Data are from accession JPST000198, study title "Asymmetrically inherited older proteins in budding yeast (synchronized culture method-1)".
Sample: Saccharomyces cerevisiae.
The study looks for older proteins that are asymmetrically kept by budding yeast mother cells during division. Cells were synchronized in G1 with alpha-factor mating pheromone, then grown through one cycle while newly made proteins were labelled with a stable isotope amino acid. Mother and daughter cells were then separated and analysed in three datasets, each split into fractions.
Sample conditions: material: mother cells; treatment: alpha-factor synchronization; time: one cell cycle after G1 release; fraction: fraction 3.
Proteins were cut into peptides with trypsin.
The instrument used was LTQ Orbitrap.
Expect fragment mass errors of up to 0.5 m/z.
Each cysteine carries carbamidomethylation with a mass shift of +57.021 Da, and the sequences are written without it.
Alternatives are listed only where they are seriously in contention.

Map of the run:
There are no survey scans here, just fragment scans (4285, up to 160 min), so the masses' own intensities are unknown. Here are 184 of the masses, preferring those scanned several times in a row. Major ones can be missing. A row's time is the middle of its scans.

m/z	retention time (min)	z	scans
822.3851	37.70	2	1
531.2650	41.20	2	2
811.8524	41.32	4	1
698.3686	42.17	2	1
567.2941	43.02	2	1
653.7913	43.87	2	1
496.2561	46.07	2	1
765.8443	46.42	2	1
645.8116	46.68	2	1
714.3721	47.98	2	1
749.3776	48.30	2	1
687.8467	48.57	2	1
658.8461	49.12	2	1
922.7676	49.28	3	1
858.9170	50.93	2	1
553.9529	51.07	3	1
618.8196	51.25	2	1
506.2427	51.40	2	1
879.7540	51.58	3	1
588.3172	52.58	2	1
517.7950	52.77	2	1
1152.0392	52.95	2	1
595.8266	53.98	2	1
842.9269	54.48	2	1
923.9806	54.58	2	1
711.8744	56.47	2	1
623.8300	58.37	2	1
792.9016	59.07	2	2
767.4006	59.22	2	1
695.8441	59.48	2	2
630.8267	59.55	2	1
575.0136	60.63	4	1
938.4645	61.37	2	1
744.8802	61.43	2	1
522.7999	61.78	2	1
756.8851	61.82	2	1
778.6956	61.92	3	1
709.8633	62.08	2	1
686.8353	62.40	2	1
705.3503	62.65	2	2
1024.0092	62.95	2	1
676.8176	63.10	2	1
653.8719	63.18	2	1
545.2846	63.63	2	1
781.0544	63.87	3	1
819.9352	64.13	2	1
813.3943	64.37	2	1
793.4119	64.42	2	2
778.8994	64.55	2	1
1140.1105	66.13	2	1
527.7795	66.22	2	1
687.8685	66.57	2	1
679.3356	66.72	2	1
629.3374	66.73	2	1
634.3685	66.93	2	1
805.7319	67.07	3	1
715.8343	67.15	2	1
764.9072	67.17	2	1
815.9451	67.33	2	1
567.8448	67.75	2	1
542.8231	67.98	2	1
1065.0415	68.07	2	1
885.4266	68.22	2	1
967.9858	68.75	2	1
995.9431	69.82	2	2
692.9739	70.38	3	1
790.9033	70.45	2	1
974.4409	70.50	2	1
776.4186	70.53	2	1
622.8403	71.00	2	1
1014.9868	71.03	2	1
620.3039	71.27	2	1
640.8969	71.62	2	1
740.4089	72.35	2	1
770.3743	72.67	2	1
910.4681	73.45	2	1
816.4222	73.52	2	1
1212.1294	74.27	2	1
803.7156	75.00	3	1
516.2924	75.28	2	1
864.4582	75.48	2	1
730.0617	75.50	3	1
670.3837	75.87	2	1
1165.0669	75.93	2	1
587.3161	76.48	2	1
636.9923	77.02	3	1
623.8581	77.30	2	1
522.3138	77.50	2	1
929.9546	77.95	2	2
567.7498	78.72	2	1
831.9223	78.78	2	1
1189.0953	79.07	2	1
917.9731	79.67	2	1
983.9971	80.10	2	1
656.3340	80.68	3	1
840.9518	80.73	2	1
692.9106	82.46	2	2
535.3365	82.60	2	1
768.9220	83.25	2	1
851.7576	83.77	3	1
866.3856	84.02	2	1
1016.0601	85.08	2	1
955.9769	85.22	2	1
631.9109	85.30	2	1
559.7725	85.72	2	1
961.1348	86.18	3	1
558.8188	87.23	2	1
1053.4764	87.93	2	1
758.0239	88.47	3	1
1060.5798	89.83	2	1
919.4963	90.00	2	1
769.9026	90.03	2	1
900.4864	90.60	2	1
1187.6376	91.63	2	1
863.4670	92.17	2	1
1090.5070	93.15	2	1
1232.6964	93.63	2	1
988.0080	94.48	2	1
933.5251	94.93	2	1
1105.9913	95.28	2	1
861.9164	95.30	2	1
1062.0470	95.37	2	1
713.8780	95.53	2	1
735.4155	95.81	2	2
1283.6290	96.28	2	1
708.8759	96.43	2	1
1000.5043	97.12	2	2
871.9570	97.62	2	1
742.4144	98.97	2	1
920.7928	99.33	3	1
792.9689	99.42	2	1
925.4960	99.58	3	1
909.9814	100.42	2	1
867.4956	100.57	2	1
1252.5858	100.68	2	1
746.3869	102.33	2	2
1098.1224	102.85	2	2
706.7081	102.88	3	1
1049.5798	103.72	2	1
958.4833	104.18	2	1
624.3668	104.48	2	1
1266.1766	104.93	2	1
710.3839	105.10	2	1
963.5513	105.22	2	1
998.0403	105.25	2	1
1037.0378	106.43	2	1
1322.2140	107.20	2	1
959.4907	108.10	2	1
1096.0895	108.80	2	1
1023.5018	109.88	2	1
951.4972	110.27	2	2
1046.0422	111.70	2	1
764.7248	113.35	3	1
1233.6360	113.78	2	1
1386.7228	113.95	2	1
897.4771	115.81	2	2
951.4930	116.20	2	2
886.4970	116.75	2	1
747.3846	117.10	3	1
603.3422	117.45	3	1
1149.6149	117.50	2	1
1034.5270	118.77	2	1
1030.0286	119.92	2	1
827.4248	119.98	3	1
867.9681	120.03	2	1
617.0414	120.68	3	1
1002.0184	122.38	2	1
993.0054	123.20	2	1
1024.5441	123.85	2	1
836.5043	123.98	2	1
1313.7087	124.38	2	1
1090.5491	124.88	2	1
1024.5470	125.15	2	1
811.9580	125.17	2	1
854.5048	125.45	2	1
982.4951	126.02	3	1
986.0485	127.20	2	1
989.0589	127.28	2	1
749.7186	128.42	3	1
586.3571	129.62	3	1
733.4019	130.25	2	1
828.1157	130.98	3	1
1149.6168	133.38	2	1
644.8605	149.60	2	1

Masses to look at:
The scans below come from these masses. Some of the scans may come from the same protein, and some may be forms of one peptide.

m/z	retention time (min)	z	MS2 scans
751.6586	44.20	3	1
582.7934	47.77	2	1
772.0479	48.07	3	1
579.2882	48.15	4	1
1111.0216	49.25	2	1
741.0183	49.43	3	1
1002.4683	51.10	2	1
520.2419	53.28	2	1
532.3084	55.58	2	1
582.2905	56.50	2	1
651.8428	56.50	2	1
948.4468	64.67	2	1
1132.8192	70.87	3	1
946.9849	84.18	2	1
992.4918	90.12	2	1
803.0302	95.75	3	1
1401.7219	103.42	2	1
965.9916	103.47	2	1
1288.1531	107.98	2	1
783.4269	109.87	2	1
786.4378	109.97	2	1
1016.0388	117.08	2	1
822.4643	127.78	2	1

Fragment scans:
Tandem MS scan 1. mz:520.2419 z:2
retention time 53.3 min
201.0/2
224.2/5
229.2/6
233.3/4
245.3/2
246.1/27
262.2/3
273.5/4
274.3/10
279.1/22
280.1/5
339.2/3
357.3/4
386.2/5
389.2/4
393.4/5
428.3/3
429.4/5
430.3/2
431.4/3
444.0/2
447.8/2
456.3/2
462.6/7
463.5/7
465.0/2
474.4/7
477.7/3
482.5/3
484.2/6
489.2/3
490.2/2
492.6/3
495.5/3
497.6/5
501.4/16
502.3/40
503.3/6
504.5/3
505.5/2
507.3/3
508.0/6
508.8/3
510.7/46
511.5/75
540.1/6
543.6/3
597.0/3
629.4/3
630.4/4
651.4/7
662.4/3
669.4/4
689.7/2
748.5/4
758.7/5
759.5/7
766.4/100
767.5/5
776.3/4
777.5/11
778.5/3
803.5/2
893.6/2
Proposed sequence: CIDEEFVK, very likely, 95%
Fragment annotation:
mz,ion
766.4,y6
511.5,prec-H2O++
246.1,y2 or a2
274.3,b2
651.4,y5
229.2,y2-NH3
767.5,y6 13C
393.4,y3
389.2,b3
776.3,b6-H2O
748.5,y6-H2O

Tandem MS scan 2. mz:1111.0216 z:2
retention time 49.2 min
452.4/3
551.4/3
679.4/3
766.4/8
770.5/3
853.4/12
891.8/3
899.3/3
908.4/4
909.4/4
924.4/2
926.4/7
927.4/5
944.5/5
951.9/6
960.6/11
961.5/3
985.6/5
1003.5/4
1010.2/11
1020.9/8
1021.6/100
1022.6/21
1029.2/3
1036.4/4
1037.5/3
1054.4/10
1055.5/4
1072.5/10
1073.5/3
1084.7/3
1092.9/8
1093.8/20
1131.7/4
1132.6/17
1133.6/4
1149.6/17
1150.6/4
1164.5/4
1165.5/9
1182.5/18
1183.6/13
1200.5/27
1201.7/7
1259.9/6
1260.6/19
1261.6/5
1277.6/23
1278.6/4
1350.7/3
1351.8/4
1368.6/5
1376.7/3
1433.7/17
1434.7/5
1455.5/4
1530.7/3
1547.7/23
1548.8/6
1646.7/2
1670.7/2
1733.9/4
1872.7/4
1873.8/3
Proposed sequence: TTVGESVNGVQQPASSQSDAMK, near certain, 99%
Fragment annotation:
mz,ion
1021.6,y10
1200.5,b12
1547.7,y15
1277.6,y12
1022.6,y10 13C
1260.6,y12-NH3
1182.5,b12-H2O
1149.6,y11
1132.6,y11-NH3
1433.7,y14
853.4,y8
960.6,y19++
1010.2,y20++
1072.5,b11
1054.4,b11-H2O
766.4,y7
926.4,b10-H2O
1201.7,b12 13C
1548.8,y15 13C
944.5,b10
1434.7,y14 13C
1261.6,y12-NH3 13C
1368.6,b14
1278.6,y12 13C
1003.5,y10-H2O
1150.6,y11 13C
1351.8,b14-NH3
1133.6,y11-NH3 13C
1733.9,y17
679.4,y6
1530.7,y15-NH3
1376.7,y13
1073.5,b11 13C
1350.7,b14-H2O
770.5,b8-H2O
924.4,y9
1646.7,y16
1670.7,b17

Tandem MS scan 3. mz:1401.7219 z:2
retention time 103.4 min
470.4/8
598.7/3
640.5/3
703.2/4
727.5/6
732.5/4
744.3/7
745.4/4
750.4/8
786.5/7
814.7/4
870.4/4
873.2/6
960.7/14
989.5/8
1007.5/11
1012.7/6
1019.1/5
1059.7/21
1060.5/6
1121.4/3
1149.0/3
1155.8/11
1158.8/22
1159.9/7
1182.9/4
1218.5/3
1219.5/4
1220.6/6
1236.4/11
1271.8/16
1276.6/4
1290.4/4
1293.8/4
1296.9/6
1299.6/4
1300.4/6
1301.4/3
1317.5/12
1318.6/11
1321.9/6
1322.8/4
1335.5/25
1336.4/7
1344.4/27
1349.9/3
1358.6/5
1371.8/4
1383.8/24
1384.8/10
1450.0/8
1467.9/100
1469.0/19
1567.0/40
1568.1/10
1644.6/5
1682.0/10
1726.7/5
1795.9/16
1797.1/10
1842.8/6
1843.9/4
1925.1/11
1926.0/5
Proposed sequence: DTFEWAQENDVPVIVVSSGMKPIIK, near certain, 99%
Fragment annotation:
mz,ion
1467.9,y14
1567.0,y15
1344.4,y24++
1335.5,b11
1158.8,y11
1059.7,y10
1469.0,y14 13C
1271.8,y12
1795.9,y17
960.7,y9
1317.5,b11-H2O
1236.4,b10
1007.5,b8
1155.8,y21++
1925.1,y18
1797.1,y17 13C
1568.1,y15 13C
1682.0,y16
750.4,b6
470.4,y4
989.5,b8-H2O
1450.0,y14-H2O
1159.9,y11 13C
786.5,y7
1336.4,b11 13C
1842.8,b16
1926.0,y18 13C
1219.5,b10-NH3
1293.8,y23++
1843.9,b16 13C
1218.5,b10-H2O
1121.4,b9

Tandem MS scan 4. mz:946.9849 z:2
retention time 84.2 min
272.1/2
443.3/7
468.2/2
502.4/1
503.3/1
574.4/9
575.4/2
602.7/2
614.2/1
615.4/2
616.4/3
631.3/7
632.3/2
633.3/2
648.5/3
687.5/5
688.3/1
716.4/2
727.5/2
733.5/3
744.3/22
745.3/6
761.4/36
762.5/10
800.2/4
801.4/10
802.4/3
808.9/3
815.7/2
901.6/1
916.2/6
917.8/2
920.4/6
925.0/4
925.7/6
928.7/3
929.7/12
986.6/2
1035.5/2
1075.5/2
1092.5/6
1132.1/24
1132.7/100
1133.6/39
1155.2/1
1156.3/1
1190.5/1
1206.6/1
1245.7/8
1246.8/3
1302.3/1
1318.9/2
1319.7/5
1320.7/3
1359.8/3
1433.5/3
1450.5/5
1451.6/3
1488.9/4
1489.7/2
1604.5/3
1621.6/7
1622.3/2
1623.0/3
Proposed sequence: YIQENIPDLNIMGNPR(+6), very likely, 85%; something unlisted, long shot, 15%
Fragment annotation:
mz,ion
1132.7,y10
1133.6,y10 13C
761.4,b6
744.3,b6-NH3
762.5,b6 13C
1245.7,y11
631.3,b5-NH3
745.3,b6-NH3 13C
920.4,y8
1488.9,y13
1359.8,y12
808.9,y14++
733.5,a6
648.5,b5
1246.8,y11 13C
1035.5,y9
632.3,b5-NH3 13C

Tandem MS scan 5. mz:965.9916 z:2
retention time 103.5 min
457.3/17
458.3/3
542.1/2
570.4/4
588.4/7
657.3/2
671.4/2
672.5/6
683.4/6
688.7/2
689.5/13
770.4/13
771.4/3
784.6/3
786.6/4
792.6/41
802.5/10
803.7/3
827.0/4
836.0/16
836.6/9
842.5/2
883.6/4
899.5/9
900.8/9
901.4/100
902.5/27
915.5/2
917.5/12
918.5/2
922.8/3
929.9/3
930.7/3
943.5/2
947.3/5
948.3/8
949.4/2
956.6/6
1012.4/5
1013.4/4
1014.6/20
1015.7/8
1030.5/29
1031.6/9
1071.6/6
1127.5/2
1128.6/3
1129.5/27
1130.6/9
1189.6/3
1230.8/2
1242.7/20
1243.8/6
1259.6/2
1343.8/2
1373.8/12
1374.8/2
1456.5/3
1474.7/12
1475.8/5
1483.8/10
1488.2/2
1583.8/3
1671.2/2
Proposed sequence: FISPIMLDIPDTMPNAR, near certain, 99%
Fragment annotation:
mz,ion
901.4,y8
792.6,y14++
1030.5,b9
902.5,y8 13C
1129.5,y10
1242.7,y11 or b11
1014.6,y9
457.3,y4
836.0,y15++
689.5,y6 or b6
917.5,b8
1474.7,b13
1373.8,y12
802.5,b7
1130.6,y10 13C
1031.6,b9 13C
899.5,b8-H2O
1015.7,y9 13C
588.4,y5
1475.8,b13 13C
1583.8,y14
784.6,b7-H2O
458.3,y4 13C
1343.8,b12
918.5,b8 13C
1374.8,y12 13C
1127.5,b10

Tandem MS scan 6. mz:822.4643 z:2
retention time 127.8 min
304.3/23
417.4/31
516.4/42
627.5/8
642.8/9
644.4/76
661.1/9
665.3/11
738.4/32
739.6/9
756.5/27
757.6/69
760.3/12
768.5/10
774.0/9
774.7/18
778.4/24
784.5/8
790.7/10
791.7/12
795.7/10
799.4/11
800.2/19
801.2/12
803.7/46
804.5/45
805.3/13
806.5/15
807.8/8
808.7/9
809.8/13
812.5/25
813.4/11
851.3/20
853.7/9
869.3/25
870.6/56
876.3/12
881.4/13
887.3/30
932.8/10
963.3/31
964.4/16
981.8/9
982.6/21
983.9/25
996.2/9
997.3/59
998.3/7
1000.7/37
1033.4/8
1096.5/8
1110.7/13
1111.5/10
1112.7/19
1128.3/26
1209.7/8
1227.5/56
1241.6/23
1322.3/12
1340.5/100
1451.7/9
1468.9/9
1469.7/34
Proposed sequence: TSTIEEIIIQVIER, near certain, 99%
Fragment annotation:
mz,ion
644.4,y5
757.6,y6
870.6,y7
1227.5,b11
516.4,y4
1000.7,b9
1469.7,b13
417.4,y3
887.3,b8
756.5,b7-H2O
983.9,y8
304.3,y2
1241.6,y10
982.6,b9-H2O
1112.7,y9
1110.7,b10-H2O
1451.7,b13-H2O
661.1,b6
1209.7,b11-H2O
627.5,y5-NH3

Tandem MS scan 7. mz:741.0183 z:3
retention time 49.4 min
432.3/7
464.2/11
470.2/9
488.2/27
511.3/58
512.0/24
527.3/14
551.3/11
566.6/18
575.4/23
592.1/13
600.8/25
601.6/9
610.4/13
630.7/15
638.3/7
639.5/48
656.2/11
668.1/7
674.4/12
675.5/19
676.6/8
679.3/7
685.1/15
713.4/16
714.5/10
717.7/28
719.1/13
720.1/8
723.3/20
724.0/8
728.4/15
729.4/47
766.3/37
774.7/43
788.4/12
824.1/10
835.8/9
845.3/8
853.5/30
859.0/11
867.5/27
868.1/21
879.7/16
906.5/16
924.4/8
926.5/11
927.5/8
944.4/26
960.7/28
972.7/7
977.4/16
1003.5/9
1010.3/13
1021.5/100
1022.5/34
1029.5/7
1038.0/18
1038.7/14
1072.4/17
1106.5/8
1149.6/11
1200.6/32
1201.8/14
The same neutral mass as scan 2, in a different charge state and at about the same time. Recurring here: that scan's y6, y7, y8, y9, y10, y11, y19++ and y20++.
Proposed sequence: TTVGESVNGVQQPASSQSDAMK, near certain, 99%
Fragment annotation:
mz,ion
1021.5,y10
511.3,y10++
639.5,y12++
774.7,y15++
766.3,y7
1022.5,y10 13C
1200.6,b12
853.5,y8
960.7,y19++
488.2,b5
867.5,y17++
944.4,b10
600.8,b12++
575.4,y11++ or b6
1038.0,b21++
879.7,b18++
728.4,b15++
685.1,b14++
1201.8,b12 13C
1010.3,y20++
674.4,b7
788.4,b8
926.5,b10-H2O
464.2,y4
551.3,y5
1149.6,y11
824.1,y16++
1003.5,y10-H2O
470.2,b5-H2O
845.3,b9
924.4,y9
679.3,y6
972.7,b20++

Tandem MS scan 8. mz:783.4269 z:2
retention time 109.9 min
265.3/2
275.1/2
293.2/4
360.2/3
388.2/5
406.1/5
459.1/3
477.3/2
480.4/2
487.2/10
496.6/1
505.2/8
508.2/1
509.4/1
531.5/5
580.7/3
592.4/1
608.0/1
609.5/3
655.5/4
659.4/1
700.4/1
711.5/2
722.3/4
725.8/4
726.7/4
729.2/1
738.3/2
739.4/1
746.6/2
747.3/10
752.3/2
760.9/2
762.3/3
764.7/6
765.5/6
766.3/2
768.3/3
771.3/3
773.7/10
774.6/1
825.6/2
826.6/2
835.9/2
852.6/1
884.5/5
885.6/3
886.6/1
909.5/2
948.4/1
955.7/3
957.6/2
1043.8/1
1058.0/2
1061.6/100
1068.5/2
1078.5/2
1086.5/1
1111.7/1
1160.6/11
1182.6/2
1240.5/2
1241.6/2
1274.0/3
Proposed sequence: EYIVPEILEAYVK, near certain, 99%
Fragment annotation:
mz,ion
1061.6,y9
1160.6,y10
487.2,b4-H2O
505.2,b4
388.2,b3-H2O
406.1,b3
722.3,y6
580.7,y10++

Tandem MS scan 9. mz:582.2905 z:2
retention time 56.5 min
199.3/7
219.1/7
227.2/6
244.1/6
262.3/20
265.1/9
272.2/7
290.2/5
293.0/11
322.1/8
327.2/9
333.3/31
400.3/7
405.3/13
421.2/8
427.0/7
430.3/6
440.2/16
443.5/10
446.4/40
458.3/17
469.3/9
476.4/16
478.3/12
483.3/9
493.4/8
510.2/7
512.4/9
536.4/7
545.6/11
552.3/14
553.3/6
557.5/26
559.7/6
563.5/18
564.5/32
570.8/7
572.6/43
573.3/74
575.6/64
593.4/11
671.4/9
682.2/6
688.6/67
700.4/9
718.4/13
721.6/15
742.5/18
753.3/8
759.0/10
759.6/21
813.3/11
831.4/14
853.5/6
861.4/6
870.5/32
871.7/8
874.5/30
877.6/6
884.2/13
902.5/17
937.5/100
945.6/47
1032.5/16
Proposed sequence: MSADAIEIASR, near certain, 99%
Fragment annotation:
mz,ion
573.3,prec-H2O++
688.6,y6
575.6,y5
945.6,y9
446.4,y4
333.3,y3
874.5,y8
557.5,y5-H2O
759.6,y7
262.3,y2 or a3
742.5,y7-NH3
458.3,b5-H2O
902.5,b9
1032.5,y10
476.4,b5
831.4,b8
718.4,b7
405.3,b4
700.4,b7-H2O
671.4,y6-NH3
272.2,b3-H2O
219.1,b2
244.1,y2-H2O
290.2,b3

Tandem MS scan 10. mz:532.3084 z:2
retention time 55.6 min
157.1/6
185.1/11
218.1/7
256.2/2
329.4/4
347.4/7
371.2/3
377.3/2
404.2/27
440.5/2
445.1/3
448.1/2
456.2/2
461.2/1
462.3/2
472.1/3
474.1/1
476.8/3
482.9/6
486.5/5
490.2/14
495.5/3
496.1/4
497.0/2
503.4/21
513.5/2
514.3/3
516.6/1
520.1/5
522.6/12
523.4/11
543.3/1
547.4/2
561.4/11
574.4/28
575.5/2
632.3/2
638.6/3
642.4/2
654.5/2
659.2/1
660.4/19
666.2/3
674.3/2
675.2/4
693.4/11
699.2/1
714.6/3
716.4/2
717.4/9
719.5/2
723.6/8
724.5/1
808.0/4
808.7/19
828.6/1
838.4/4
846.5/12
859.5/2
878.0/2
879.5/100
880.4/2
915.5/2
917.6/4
Proposed sequence: AIADLAVGEAK(+6), likely, 65%; something unlisted, long shot, 35%
Fragment annotation:
mz,ion
879.5,y9
693.4,y7
185.1,b2
347.4,y7++
157.1,a2
371.2,b4
256.2,b3
880.4,y9 13C

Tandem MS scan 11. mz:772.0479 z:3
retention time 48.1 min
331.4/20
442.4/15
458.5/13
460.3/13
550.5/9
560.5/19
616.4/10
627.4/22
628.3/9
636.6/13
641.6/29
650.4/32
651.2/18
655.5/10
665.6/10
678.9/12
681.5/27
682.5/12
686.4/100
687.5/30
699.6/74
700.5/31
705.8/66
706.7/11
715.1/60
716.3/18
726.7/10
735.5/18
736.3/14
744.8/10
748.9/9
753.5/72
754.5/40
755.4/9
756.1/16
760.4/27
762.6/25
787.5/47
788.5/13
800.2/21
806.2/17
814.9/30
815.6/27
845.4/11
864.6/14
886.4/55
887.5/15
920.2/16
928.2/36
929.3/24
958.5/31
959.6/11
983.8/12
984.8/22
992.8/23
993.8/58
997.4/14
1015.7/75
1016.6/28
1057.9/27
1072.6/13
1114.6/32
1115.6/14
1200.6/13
Proposed sequence: AEKEEEEINKVEVTPEEPSK, near certain, 99%
Fragment annotation:
mz,ion
686.4,y6
1015.7,y9
705.8,y18+++ or b12-H2O++
715.1,b12++
993.8,y17++
886.4,y8
787.5,y7
928.2,b16++
1114.6,y10
650.4,b11++
958.5,b8
814.9,b14++
687.5,y6 13C
1016.6,y9 13C
1057.9,y18++
992.8,b17++
800.2,y14++
331.4,y3
735.5,y13++
887.5,y8 13C
1115.6,y10 13C
864.6,y15++
460.3,y4
788.5,y7 13C
1200.6,b10
1072.6,b9
678.9,y12++
845.4,b7
959.6,b8 13C

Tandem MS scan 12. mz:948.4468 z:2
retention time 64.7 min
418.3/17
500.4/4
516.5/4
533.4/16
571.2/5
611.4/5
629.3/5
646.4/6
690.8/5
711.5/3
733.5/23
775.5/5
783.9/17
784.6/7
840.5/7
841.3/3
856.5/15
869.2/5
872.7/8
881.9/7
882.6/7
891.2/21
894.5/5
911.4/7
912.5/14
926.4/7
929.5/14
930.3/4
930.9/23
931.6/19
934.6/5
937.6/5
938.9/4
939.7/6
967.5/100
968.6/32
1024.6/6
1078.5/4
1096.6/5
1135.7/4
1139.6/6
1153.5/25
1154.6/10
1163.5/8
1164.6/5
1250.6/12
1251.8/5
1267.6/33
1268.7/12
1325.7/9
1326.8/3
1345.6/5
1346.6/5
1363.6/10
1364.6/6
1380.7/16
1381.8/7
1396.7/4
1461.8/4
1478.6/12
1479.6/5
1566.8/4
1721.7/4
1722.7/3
Proposed sequence: DTLWLNGEPHSIDNER, near certain, 99%
Fragment annotation:
mz,ion
967.5,y8
1267.6,y11
968.6,y8 13C
1153.5,y10
733.5,y6
891.2,y15++
783.9,y13++
418.3,y3
1380.7,y12
533.4,y4
929.5,b8
912.5,b8-NH3
1250.6,b11
1268.7,y11 13C
1478.6,b13
1154.6,y10 13C
1363.6,b12
1163.5,b10
1381.8,y12 13C
840.5,y14++
911.4,b8-H2O
646.4,y5
1364.6,b12 13C
690.8,y12++
1345.6,b12-H2O
1164.6,b10 13C
1251.8,b11 13C
1096.6,y9
1479.6,b13 13C
611.4,b5-H2O
1078.5,y9-H2O
1721.7,b15
1566.8,y13
1722.7,b15 13C

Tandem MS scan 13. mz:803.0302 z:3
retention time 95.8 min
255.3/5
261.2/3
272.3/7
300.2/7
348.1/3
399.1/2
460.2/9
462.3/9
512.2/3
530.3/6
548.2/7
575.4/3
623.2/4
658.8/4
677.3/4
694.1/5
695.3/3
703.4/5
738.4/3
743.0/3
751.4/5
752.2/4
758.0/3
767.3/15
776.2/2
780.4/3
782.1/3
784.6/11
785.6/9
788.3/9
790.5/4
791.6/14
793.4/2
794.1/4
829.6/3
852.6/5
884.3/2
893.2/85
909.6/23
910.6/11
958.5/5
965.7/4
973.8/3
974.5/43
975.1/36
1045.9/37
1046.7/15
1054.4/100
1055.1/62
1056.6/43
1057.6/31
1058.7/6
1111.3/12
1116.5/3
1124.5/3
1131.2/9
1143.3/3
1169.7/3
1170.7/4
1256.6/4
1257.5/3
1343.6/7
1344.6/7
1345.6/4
Proposed sequence: WLCYPWDAEDIEEHTMLAK, near certain, 99%
Fragment annotation:
mz,ion
1054.4,y17++
893.2,y15++
974.5,y16++
1111.3,y18++
462.3,y4
460.2,b3
1131.2,b18++
272.3,a2
300.2,b2
694.1,y12++
751.4,y13++
958.5,y8
623.2,b4
829.6,y7

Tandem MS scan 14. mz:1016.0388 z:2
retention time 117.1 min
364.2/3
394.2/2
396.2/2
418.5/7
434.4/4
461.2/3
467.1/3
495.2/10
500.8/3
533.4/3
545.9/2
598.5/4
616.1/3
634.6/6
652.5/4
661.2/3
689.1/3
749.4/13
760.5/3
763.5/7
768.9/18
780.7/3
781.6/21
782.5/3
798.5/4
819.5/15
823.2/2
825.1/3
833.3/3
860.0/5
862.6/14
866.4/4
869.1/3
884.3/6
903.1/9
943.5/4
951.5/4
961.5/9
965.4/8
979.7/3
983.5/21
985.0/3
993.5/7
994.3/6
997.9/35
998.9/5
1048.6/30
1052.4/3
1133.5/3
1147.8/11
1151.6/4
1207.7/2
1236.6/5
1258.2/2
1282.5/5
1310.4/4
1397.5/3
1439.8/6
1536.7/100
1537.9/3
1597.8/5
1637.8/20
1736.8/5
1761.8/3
Proposed sequence: FFVTPEYVSVLDSLSLSK, near certain, 99%
Fragment annotation:
mz,ion
1536.7,y14
1048.6,y10
983.5,b8
1637.8,y15
768.9,y14++
819.5,y15++
862.6,y8
749.4,y7
1147.8,y11
495.2,b4
961.5,y9
965.4,b8-H2O
884.3,b7
1439.8,y13
1282.5,b11
1597.8,b14
434.4,y4
866.4,b7-H2O
943.5,y9-H2O
1151.6,b10-H2O
1052.4,b9-H2O
1537.9,y14 13C
869.1,y16++
394.2,b3

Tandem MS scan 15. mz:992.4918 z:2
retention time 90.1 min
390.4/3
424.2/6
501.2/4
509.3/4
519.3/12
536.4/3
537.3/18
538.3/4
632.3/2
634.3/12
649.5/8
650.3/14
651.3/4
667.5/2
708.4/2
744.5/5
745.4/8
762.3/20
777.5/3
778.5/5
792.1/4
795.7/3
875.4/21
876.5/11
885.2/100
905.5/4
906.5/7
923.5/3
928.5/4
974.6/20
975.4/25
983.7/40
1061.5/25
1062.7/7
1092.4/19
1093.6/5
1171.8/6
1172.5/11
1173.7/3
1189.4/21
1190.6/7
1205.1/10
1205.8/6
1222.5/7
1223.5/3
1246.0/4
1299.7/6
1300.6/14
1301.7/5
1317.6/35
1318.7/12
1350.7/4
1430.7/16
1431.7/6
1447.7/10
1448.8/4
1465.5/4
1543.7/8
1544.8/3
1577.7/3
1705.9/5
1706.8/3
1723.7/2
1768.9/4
Proposed sequence: QSPQLLQQWIQDEEGGK, near certain, 99%
Fragment annotation:
mz,ion
885.2,y15++
983.7,prec-H2O++
1317.6,y11
1061.5,y9
875.4,y8
1189.4,y10
762.3,y7
1092.4,b9-NH3
537.3,b5-NH3
1430.7,y12
1300.6,y11-NH3
650.3,b6-NH3
634.3,y6
519.3,y5
1318.7,y11 13C
876.5,y8 13C
1172.5,y10-NH3
1447.7,b12-H2O
1543.7,y13
649.5,b6-H2O
906.5,b8-NH3
1062.7,y9 13C
1222.5,b10
1190.6,y10 13C
1431.7,y12 13C
424.2,b4-NH3
1299.7,y11-H2O
1205.8,b10-NH3
744.5,y7-H2O
778.5,b7-NH3
1301.7,y11-NH3 13C
1705.9,b14-H2O
1093.6,b9-NH3 13C
651.3,b6-NH3 13C
1350.7,b11
501.2,y5-H2O
1768.9,y15
538.3,b5-NH3 13C
905.5,b8-H2O
928.5,y16++
923.5,b8
1173.7,y10-NH3 13C
1544.8,y13 13C
536.4,b5-H2O
777.5,b7-H2O
1577.7,b13-NH3
1223.5,b10 13C
667.5,b6

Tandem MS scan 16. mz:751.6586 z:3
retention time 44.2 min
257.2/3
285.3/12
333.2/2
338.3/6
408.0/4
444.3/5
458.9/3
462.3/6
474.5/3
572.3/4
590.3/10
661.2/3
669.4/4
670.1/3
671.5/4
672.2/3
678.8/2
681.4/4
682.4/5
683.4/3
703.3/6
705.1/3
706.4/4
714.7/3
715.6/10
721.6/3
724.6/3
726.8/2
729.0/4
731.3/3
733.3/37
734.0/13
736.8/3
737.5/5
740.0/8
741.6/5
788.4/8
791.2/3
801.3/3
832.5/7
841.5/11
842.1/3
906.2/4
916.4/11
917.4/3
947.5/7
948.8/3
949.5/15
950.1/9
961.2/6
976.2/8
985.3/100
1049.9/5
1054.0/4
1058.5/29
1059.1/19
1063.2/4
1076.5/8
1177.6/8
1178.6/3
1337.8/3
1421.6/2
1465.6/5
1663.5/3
Proposed sequence: HFASETDGACTEDEIKEGEK, near certain, 99%
Fragment annotation:
mz,ion
985.3,y18++
733.3,y13++
1058.5,y19++ or y9-H2O
949.5,y17++
285.3,b2
841.5,y15++
916.4,b9
590.3,y5
976.2,y18-H2O++
788.4,b7
947.5,y8
338.3,b3-H2O
462.3,y4
961.2,b17++
1465.6,y13
444.3,y4-H2O
669.4,y11++
1054.0,b19++
1337.8,y11
257.2,a2
458.9,b9++
917.4,b9 13C
705.1,y12++
1421.6,b13
333.2,y3

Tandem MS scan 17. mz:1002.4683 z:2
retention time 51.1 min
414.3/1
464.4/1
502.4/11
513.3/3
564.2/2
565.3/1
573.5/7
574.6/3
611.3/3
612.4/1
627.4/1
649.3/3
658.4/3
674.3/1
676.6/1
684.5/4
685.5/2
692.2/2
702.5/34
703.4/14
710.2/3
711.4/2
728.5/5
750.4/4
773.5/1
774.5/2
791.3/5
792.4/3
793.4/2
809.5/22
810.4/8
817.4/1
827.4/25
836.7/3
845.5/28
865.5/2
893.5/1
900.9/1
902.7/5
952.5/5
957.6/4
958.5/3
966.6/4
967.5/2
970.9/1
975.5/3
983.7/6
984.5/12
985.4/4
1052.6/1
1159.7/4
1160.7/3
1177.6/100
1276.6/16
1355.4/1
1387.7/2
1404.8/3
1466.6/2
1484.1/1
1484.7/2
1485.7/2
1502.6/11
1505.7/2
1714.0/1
Proposed sequence: EANPSTQVPQSDTFPNGSK, near certain, 99%
Fragment annotation:
mz,ion
1177.6,y11
702.5,y13++
845.5,y16++
827.4,b8
809.5,b8-H2O
1276.6,y12
502.4,y5
1502.6,b14
902.7,y17++
952.5,y9
728.5,b7
1159.7,y11-H2O
750.4,y7
649.3,y6
1404.8,y13
710.2,b7-H2O
1505.7,y14
1387.7,y13-NH3
1484.7,b14-H2O
865.5,y8
1052.6,b10

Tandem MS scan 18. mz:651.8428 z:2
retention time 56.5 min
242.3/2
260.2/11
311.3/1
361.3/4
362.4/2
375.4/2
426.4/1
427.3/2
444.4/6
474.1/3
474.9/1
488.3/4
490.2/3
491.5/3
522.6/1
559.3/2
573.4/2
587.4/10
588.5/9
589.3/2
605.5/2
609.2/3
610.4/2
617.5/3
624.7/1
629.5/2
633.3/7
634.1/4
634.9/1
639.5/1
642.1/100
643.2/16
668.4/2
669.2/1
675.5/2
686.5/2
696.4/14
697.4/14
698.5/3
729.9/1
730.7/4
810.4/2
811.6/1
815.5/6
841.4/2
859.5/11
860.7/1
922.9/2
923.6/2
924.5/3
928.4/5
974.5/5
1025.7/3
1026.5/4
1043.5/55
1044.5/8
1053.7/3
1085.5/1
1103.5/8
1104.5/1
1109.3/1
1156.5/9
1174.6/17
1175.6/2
Proposed sequence: KAEDEIEIDLK, near certain, 99%
Fragment annotation:
mz,ion
1043.5,b9
1174.6,y10
260.2,y2
859.5,y7
1156.5,b10
1044.5,b9 13C
1103.5,y9
444.4,b4
815.5,b7
974.5,y8
928.4,b8
1026.5,b9-NH3
488.3,y4
617.5,y5
1025.7,b9-H2O
427.3,b4-NH3
1175.6,y10 13C
242.3,y2-H2O
841.4,y7-H2O
1104.5,y9 13C
860.7,y7 13C

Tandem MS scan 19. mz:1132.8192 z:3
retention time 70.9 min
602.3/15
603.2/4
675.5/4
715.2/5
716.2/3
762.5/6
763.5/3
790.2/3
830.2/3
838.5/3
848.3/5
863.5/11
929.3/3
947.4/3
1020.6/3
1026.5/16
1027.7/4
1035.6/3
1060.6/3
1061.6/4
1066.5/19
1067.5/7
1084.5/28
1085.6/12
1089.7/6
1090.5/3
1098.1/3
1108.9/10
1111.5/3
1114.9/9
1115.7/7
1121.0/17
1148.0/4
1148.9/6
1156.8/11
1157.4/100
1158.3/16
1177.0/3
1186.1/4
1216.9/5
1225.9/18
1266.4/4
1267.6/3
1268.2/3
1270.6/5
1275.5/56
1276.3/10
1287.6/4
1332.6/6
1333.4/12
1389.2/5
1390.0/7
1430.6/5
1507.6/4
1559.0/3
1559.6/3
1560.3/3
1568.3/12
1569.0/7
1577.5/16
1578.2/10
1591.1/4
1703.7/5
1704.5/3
Proposed sequence: ESCNEIDVHPPGKDDLCCIMYTSGSTGEPK, near certain, 99%
Fragment annotation:
mz,ion
1275.5,y23++
1084.5,b9
1066.5,b9-H2O
1225.9,y22++
1577.5,b28++
1026.5,y10
602.3,b5-H2O
1568.3,b28-H2O++
1085.6,b9 13C
863.5,y9
1156.8,y21++
1108.9,y20++
762.5,y8
1332.6,y24++
715.2,b6-H2O
1270.6,y12
1430.6,y13
1389.2,y25++
1703.7,y15
848.3,b7
1186.1,b20++
675.5,y7
1027.7,y10 13C
1704.5,y15 13C
716.2,b6-H2O 13C
830.2,b7-H2O
947.4,b8
763.5,y8 13C

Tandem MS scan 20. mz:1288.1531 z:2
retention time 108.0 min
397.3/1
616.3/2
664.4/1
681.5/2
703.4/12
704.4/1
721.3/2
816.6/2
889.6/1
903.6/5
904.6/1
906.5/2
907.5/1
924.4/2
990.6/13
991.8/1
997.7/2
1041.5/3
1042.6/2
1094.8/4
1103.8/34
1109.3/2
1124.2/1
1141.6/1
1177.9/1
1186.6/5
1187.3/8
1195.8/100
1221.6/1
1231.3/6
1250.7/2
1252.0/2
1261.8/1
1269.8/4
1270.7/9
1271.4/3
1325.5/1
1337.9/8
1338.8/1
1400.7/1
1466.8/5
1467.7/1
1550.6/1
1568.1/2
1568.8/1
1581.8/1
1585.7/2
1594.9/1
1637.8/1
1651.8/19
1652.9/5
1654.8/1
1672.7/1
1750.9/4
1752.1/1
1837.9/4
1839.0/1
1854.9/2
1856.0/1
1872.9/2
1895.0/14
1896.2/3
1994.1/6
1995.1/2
Proposed sequence: NAPSPDVGSVGQESFLSSISNTLIR, near certain, 99%
Fragment annotation:
mz,ion
1195.8,y23++
1103.8,y21++ or y10
1651.8,y15
1895.0,y18
990.6,y9
703.4,y6
1337.9,y12
1994.1,y19
1231.3,y24++
903.6,y8
1186.6,y23-H2O++
1652.9,y15 13C
1466.8,y13
1094.8,y21-H2O++
1837.9,y17
1750.9,y16
1585.7,b16
1995.1,y19 13C
1250.7,y11
924.4,b10
1854.9,b19-H2O
721.3,b8-NH3
1338.8,y12 13C
1752.1,y16 13C
1467.7,y13 13C
991.8,y9 13C
1672.7,b17
1654.8,b17-H2O
1839.0,y17 13C
704.4,y6 13C
904.6,y8 13C

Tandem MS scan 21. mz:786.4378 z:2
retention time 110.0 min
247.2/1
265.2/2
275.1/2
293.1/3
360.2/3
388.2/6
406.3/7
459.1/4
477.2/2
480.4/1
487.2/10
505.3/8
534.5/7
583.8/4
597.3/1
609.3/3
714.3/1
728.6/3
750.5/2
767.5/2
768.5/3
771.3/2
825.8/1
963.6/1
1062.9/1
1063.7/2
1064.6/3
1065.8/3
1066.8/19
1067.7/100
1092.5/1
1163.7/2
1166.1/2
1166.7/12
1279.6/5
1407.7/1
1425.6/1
Compared with scan 8, the neutral mass is about 6.02 Da heavier. The peaks in common include scan 8's b3 and b4. Shifted by that mass, divided by the ion's charge: that scan's y6 to 728.6, y9 to 1067.7, y10 to 1166.7, y10++ to 583.8.
Proposed sequence: EYIVPEILEAYVK(+6), very likely, 90%
Fragment annotation:
mz,ion
1067.7,y9
1166.7,y10
487.2,b4-H2O
505.3,b4
534.5,y9++
406.3,b3
388.2,b3-H2O
583.8,y10++
293.1,b2
728.6,y6
275.1,b2-H2O

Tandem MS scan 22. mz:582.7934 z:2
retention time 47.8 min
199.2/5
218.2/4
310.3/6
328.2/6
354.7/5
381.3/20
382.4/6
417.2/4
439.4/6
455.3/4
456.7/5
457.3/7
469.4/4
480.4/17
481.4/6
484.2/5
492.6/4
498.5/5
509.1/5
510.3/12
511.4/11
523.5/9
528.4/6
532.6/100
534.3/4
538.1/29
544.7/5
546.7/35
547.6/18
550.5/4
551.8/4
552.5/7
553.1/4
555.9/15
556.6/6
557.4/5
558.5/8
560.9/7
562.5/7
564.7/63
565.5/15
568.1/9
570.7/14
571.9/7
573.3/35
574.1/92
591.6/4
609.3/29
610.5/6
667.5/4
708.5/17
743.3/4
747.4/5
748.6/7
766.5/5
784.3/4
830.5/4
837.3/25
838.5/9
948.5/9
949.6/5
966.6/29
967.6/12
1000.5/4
Proposed sequence: TPEEVEVYAK, near certain, 99%
Fragment annotation:
mz,ion
532.6,y9++
574.1,prec-H2O++
966.6,y8
609.3,y5
837.3,y7
381.3,y3
708.5,y6
480.4,y4
967.6,y8 13C
838.5,y7 13C
948.5,y8-H2O
523.5,y9-H2O++
457.3,b4
481.4,y4 13C
382.4,y3 13C
610.5,y5 13C
328.2,b3
310.3,b3-H2O
766.5,b7-H2O
199.2,b2
667.5,b6-H2O
1000.5,b9-H2O
218.2,y2

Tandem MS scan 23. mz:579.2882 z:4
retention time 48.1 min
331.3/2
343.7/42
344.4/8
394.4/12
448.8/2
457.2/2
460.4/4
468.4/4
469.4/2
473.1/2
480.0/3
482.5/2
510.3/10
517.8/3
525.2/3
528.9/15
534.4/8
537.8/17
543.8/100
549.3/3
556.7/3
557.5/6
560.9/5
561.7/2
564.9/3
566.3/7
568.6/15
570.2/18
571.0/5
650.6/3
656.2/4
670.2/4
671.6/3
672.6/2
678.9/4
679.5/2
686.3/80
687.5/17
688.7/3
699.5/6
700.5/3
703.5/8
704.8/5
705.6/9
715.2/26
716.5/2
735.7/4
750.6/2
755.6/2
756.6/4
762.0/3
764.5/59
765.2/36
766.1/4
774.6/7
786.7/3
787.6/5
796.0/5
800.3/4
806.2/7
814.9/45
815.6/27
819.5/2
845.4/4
Same neutral mass as scan 11, at another charge and at about the same time. Recurring here: scan 11's b7, b12++, b14++, y3 and y6.
Proposed sequence: AEKEEEEINKVEVTPEEPSK, near certain, 99%
Fragment annotation:
mz,ion
543.8,b14+++
686.3,y6
764.5,b13++
814.9,b14++
343.7,y6++
715.2,b12++
570.2,b5-NH3 or b15-H2O+++
687.5,y6 13C
394.4,y7++
510.3,b13+++
705.6,y18+++
845.4,b7
331.3,y3

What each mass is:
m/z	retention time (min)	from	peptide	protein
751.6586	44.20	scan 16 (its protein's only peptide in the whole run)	HFASETDGACTEDEIKEGEK	CLB2 (rests on one peptide)
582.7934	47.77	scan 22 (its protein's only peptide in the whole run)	TPEEVEVYAK	ISW2 (rests on one peptide)
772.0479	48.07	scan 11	AEKEEEEINKVEVTPEEPSK	COG8
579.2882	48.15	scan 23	AEKEEEEINKVEVTPEEPSK	COG8
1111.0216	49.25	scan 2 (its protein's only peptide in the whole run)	TTVGESVNGVQQPASSQSDAMK	DST1 (rests on one peptide)
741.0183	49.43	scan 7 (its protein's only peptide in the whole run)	TTVGESVNGVQQPASSQSDAMK	DST1 (rests on one peptide)
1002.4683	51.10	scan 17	EANPSTQVPQSDTFPNGSK	NDE1
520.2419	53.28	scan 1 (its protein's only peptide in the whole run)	CIDEEFVK	TFA2 (rests on one peptide)
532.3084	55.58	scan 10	AIADLAVGEAK(+6) (uncertain)	NDE1, if the peptide is right
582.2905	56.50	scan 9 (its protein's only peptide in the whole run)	MSADAIEIASR	ORC1 (rests on one peptide)
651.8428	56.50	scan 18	KAEDEIEIDLK	NOP13
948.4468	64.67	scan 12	DTLWLNGEPHSIDNER	MVD1
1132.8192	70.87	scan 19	ESCNEIDVHPPGKDDLCCIMYTSGSTGEPK	FAA1
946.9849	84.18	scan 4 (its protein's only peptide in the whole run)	YIQENIPDLNIMGNPR(+6)	DPL1 (rests on one peptide)
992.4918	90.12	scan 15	QSPQLLQQWIQDEEGGK	TRM5
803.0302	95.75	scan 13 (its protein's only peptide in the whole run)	WLCYPWDAEDIEEHTMLAK	XPT1 (rests on one peptide)
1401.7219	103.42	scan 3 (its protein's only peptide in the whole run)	DTFEWAQENDVPVIVVSSGMKPIIK	PYP1 (rests on one peptide)
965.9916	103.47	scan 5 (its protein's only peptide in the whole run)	FISPIMLDIPDTMPNAR	VPS9 (rests on one peptide)
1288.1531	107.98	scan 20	NAPSPDVGSVGQESFLSSISNTLIR	NUP157
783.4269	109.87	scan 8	EYIVPEILEAYVK	TIM44
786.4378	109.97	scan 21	EYIVPEILEAYVK(+6)	TIM44
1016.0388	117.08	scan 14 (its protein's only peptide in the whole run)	FFVTPEYVSVLDSLSLSK	TYW3 (rests on one peptide)
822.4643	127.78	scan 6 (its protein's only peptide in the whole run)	TSTIEEIIIQVIER	ECM32 (rests on one peptide)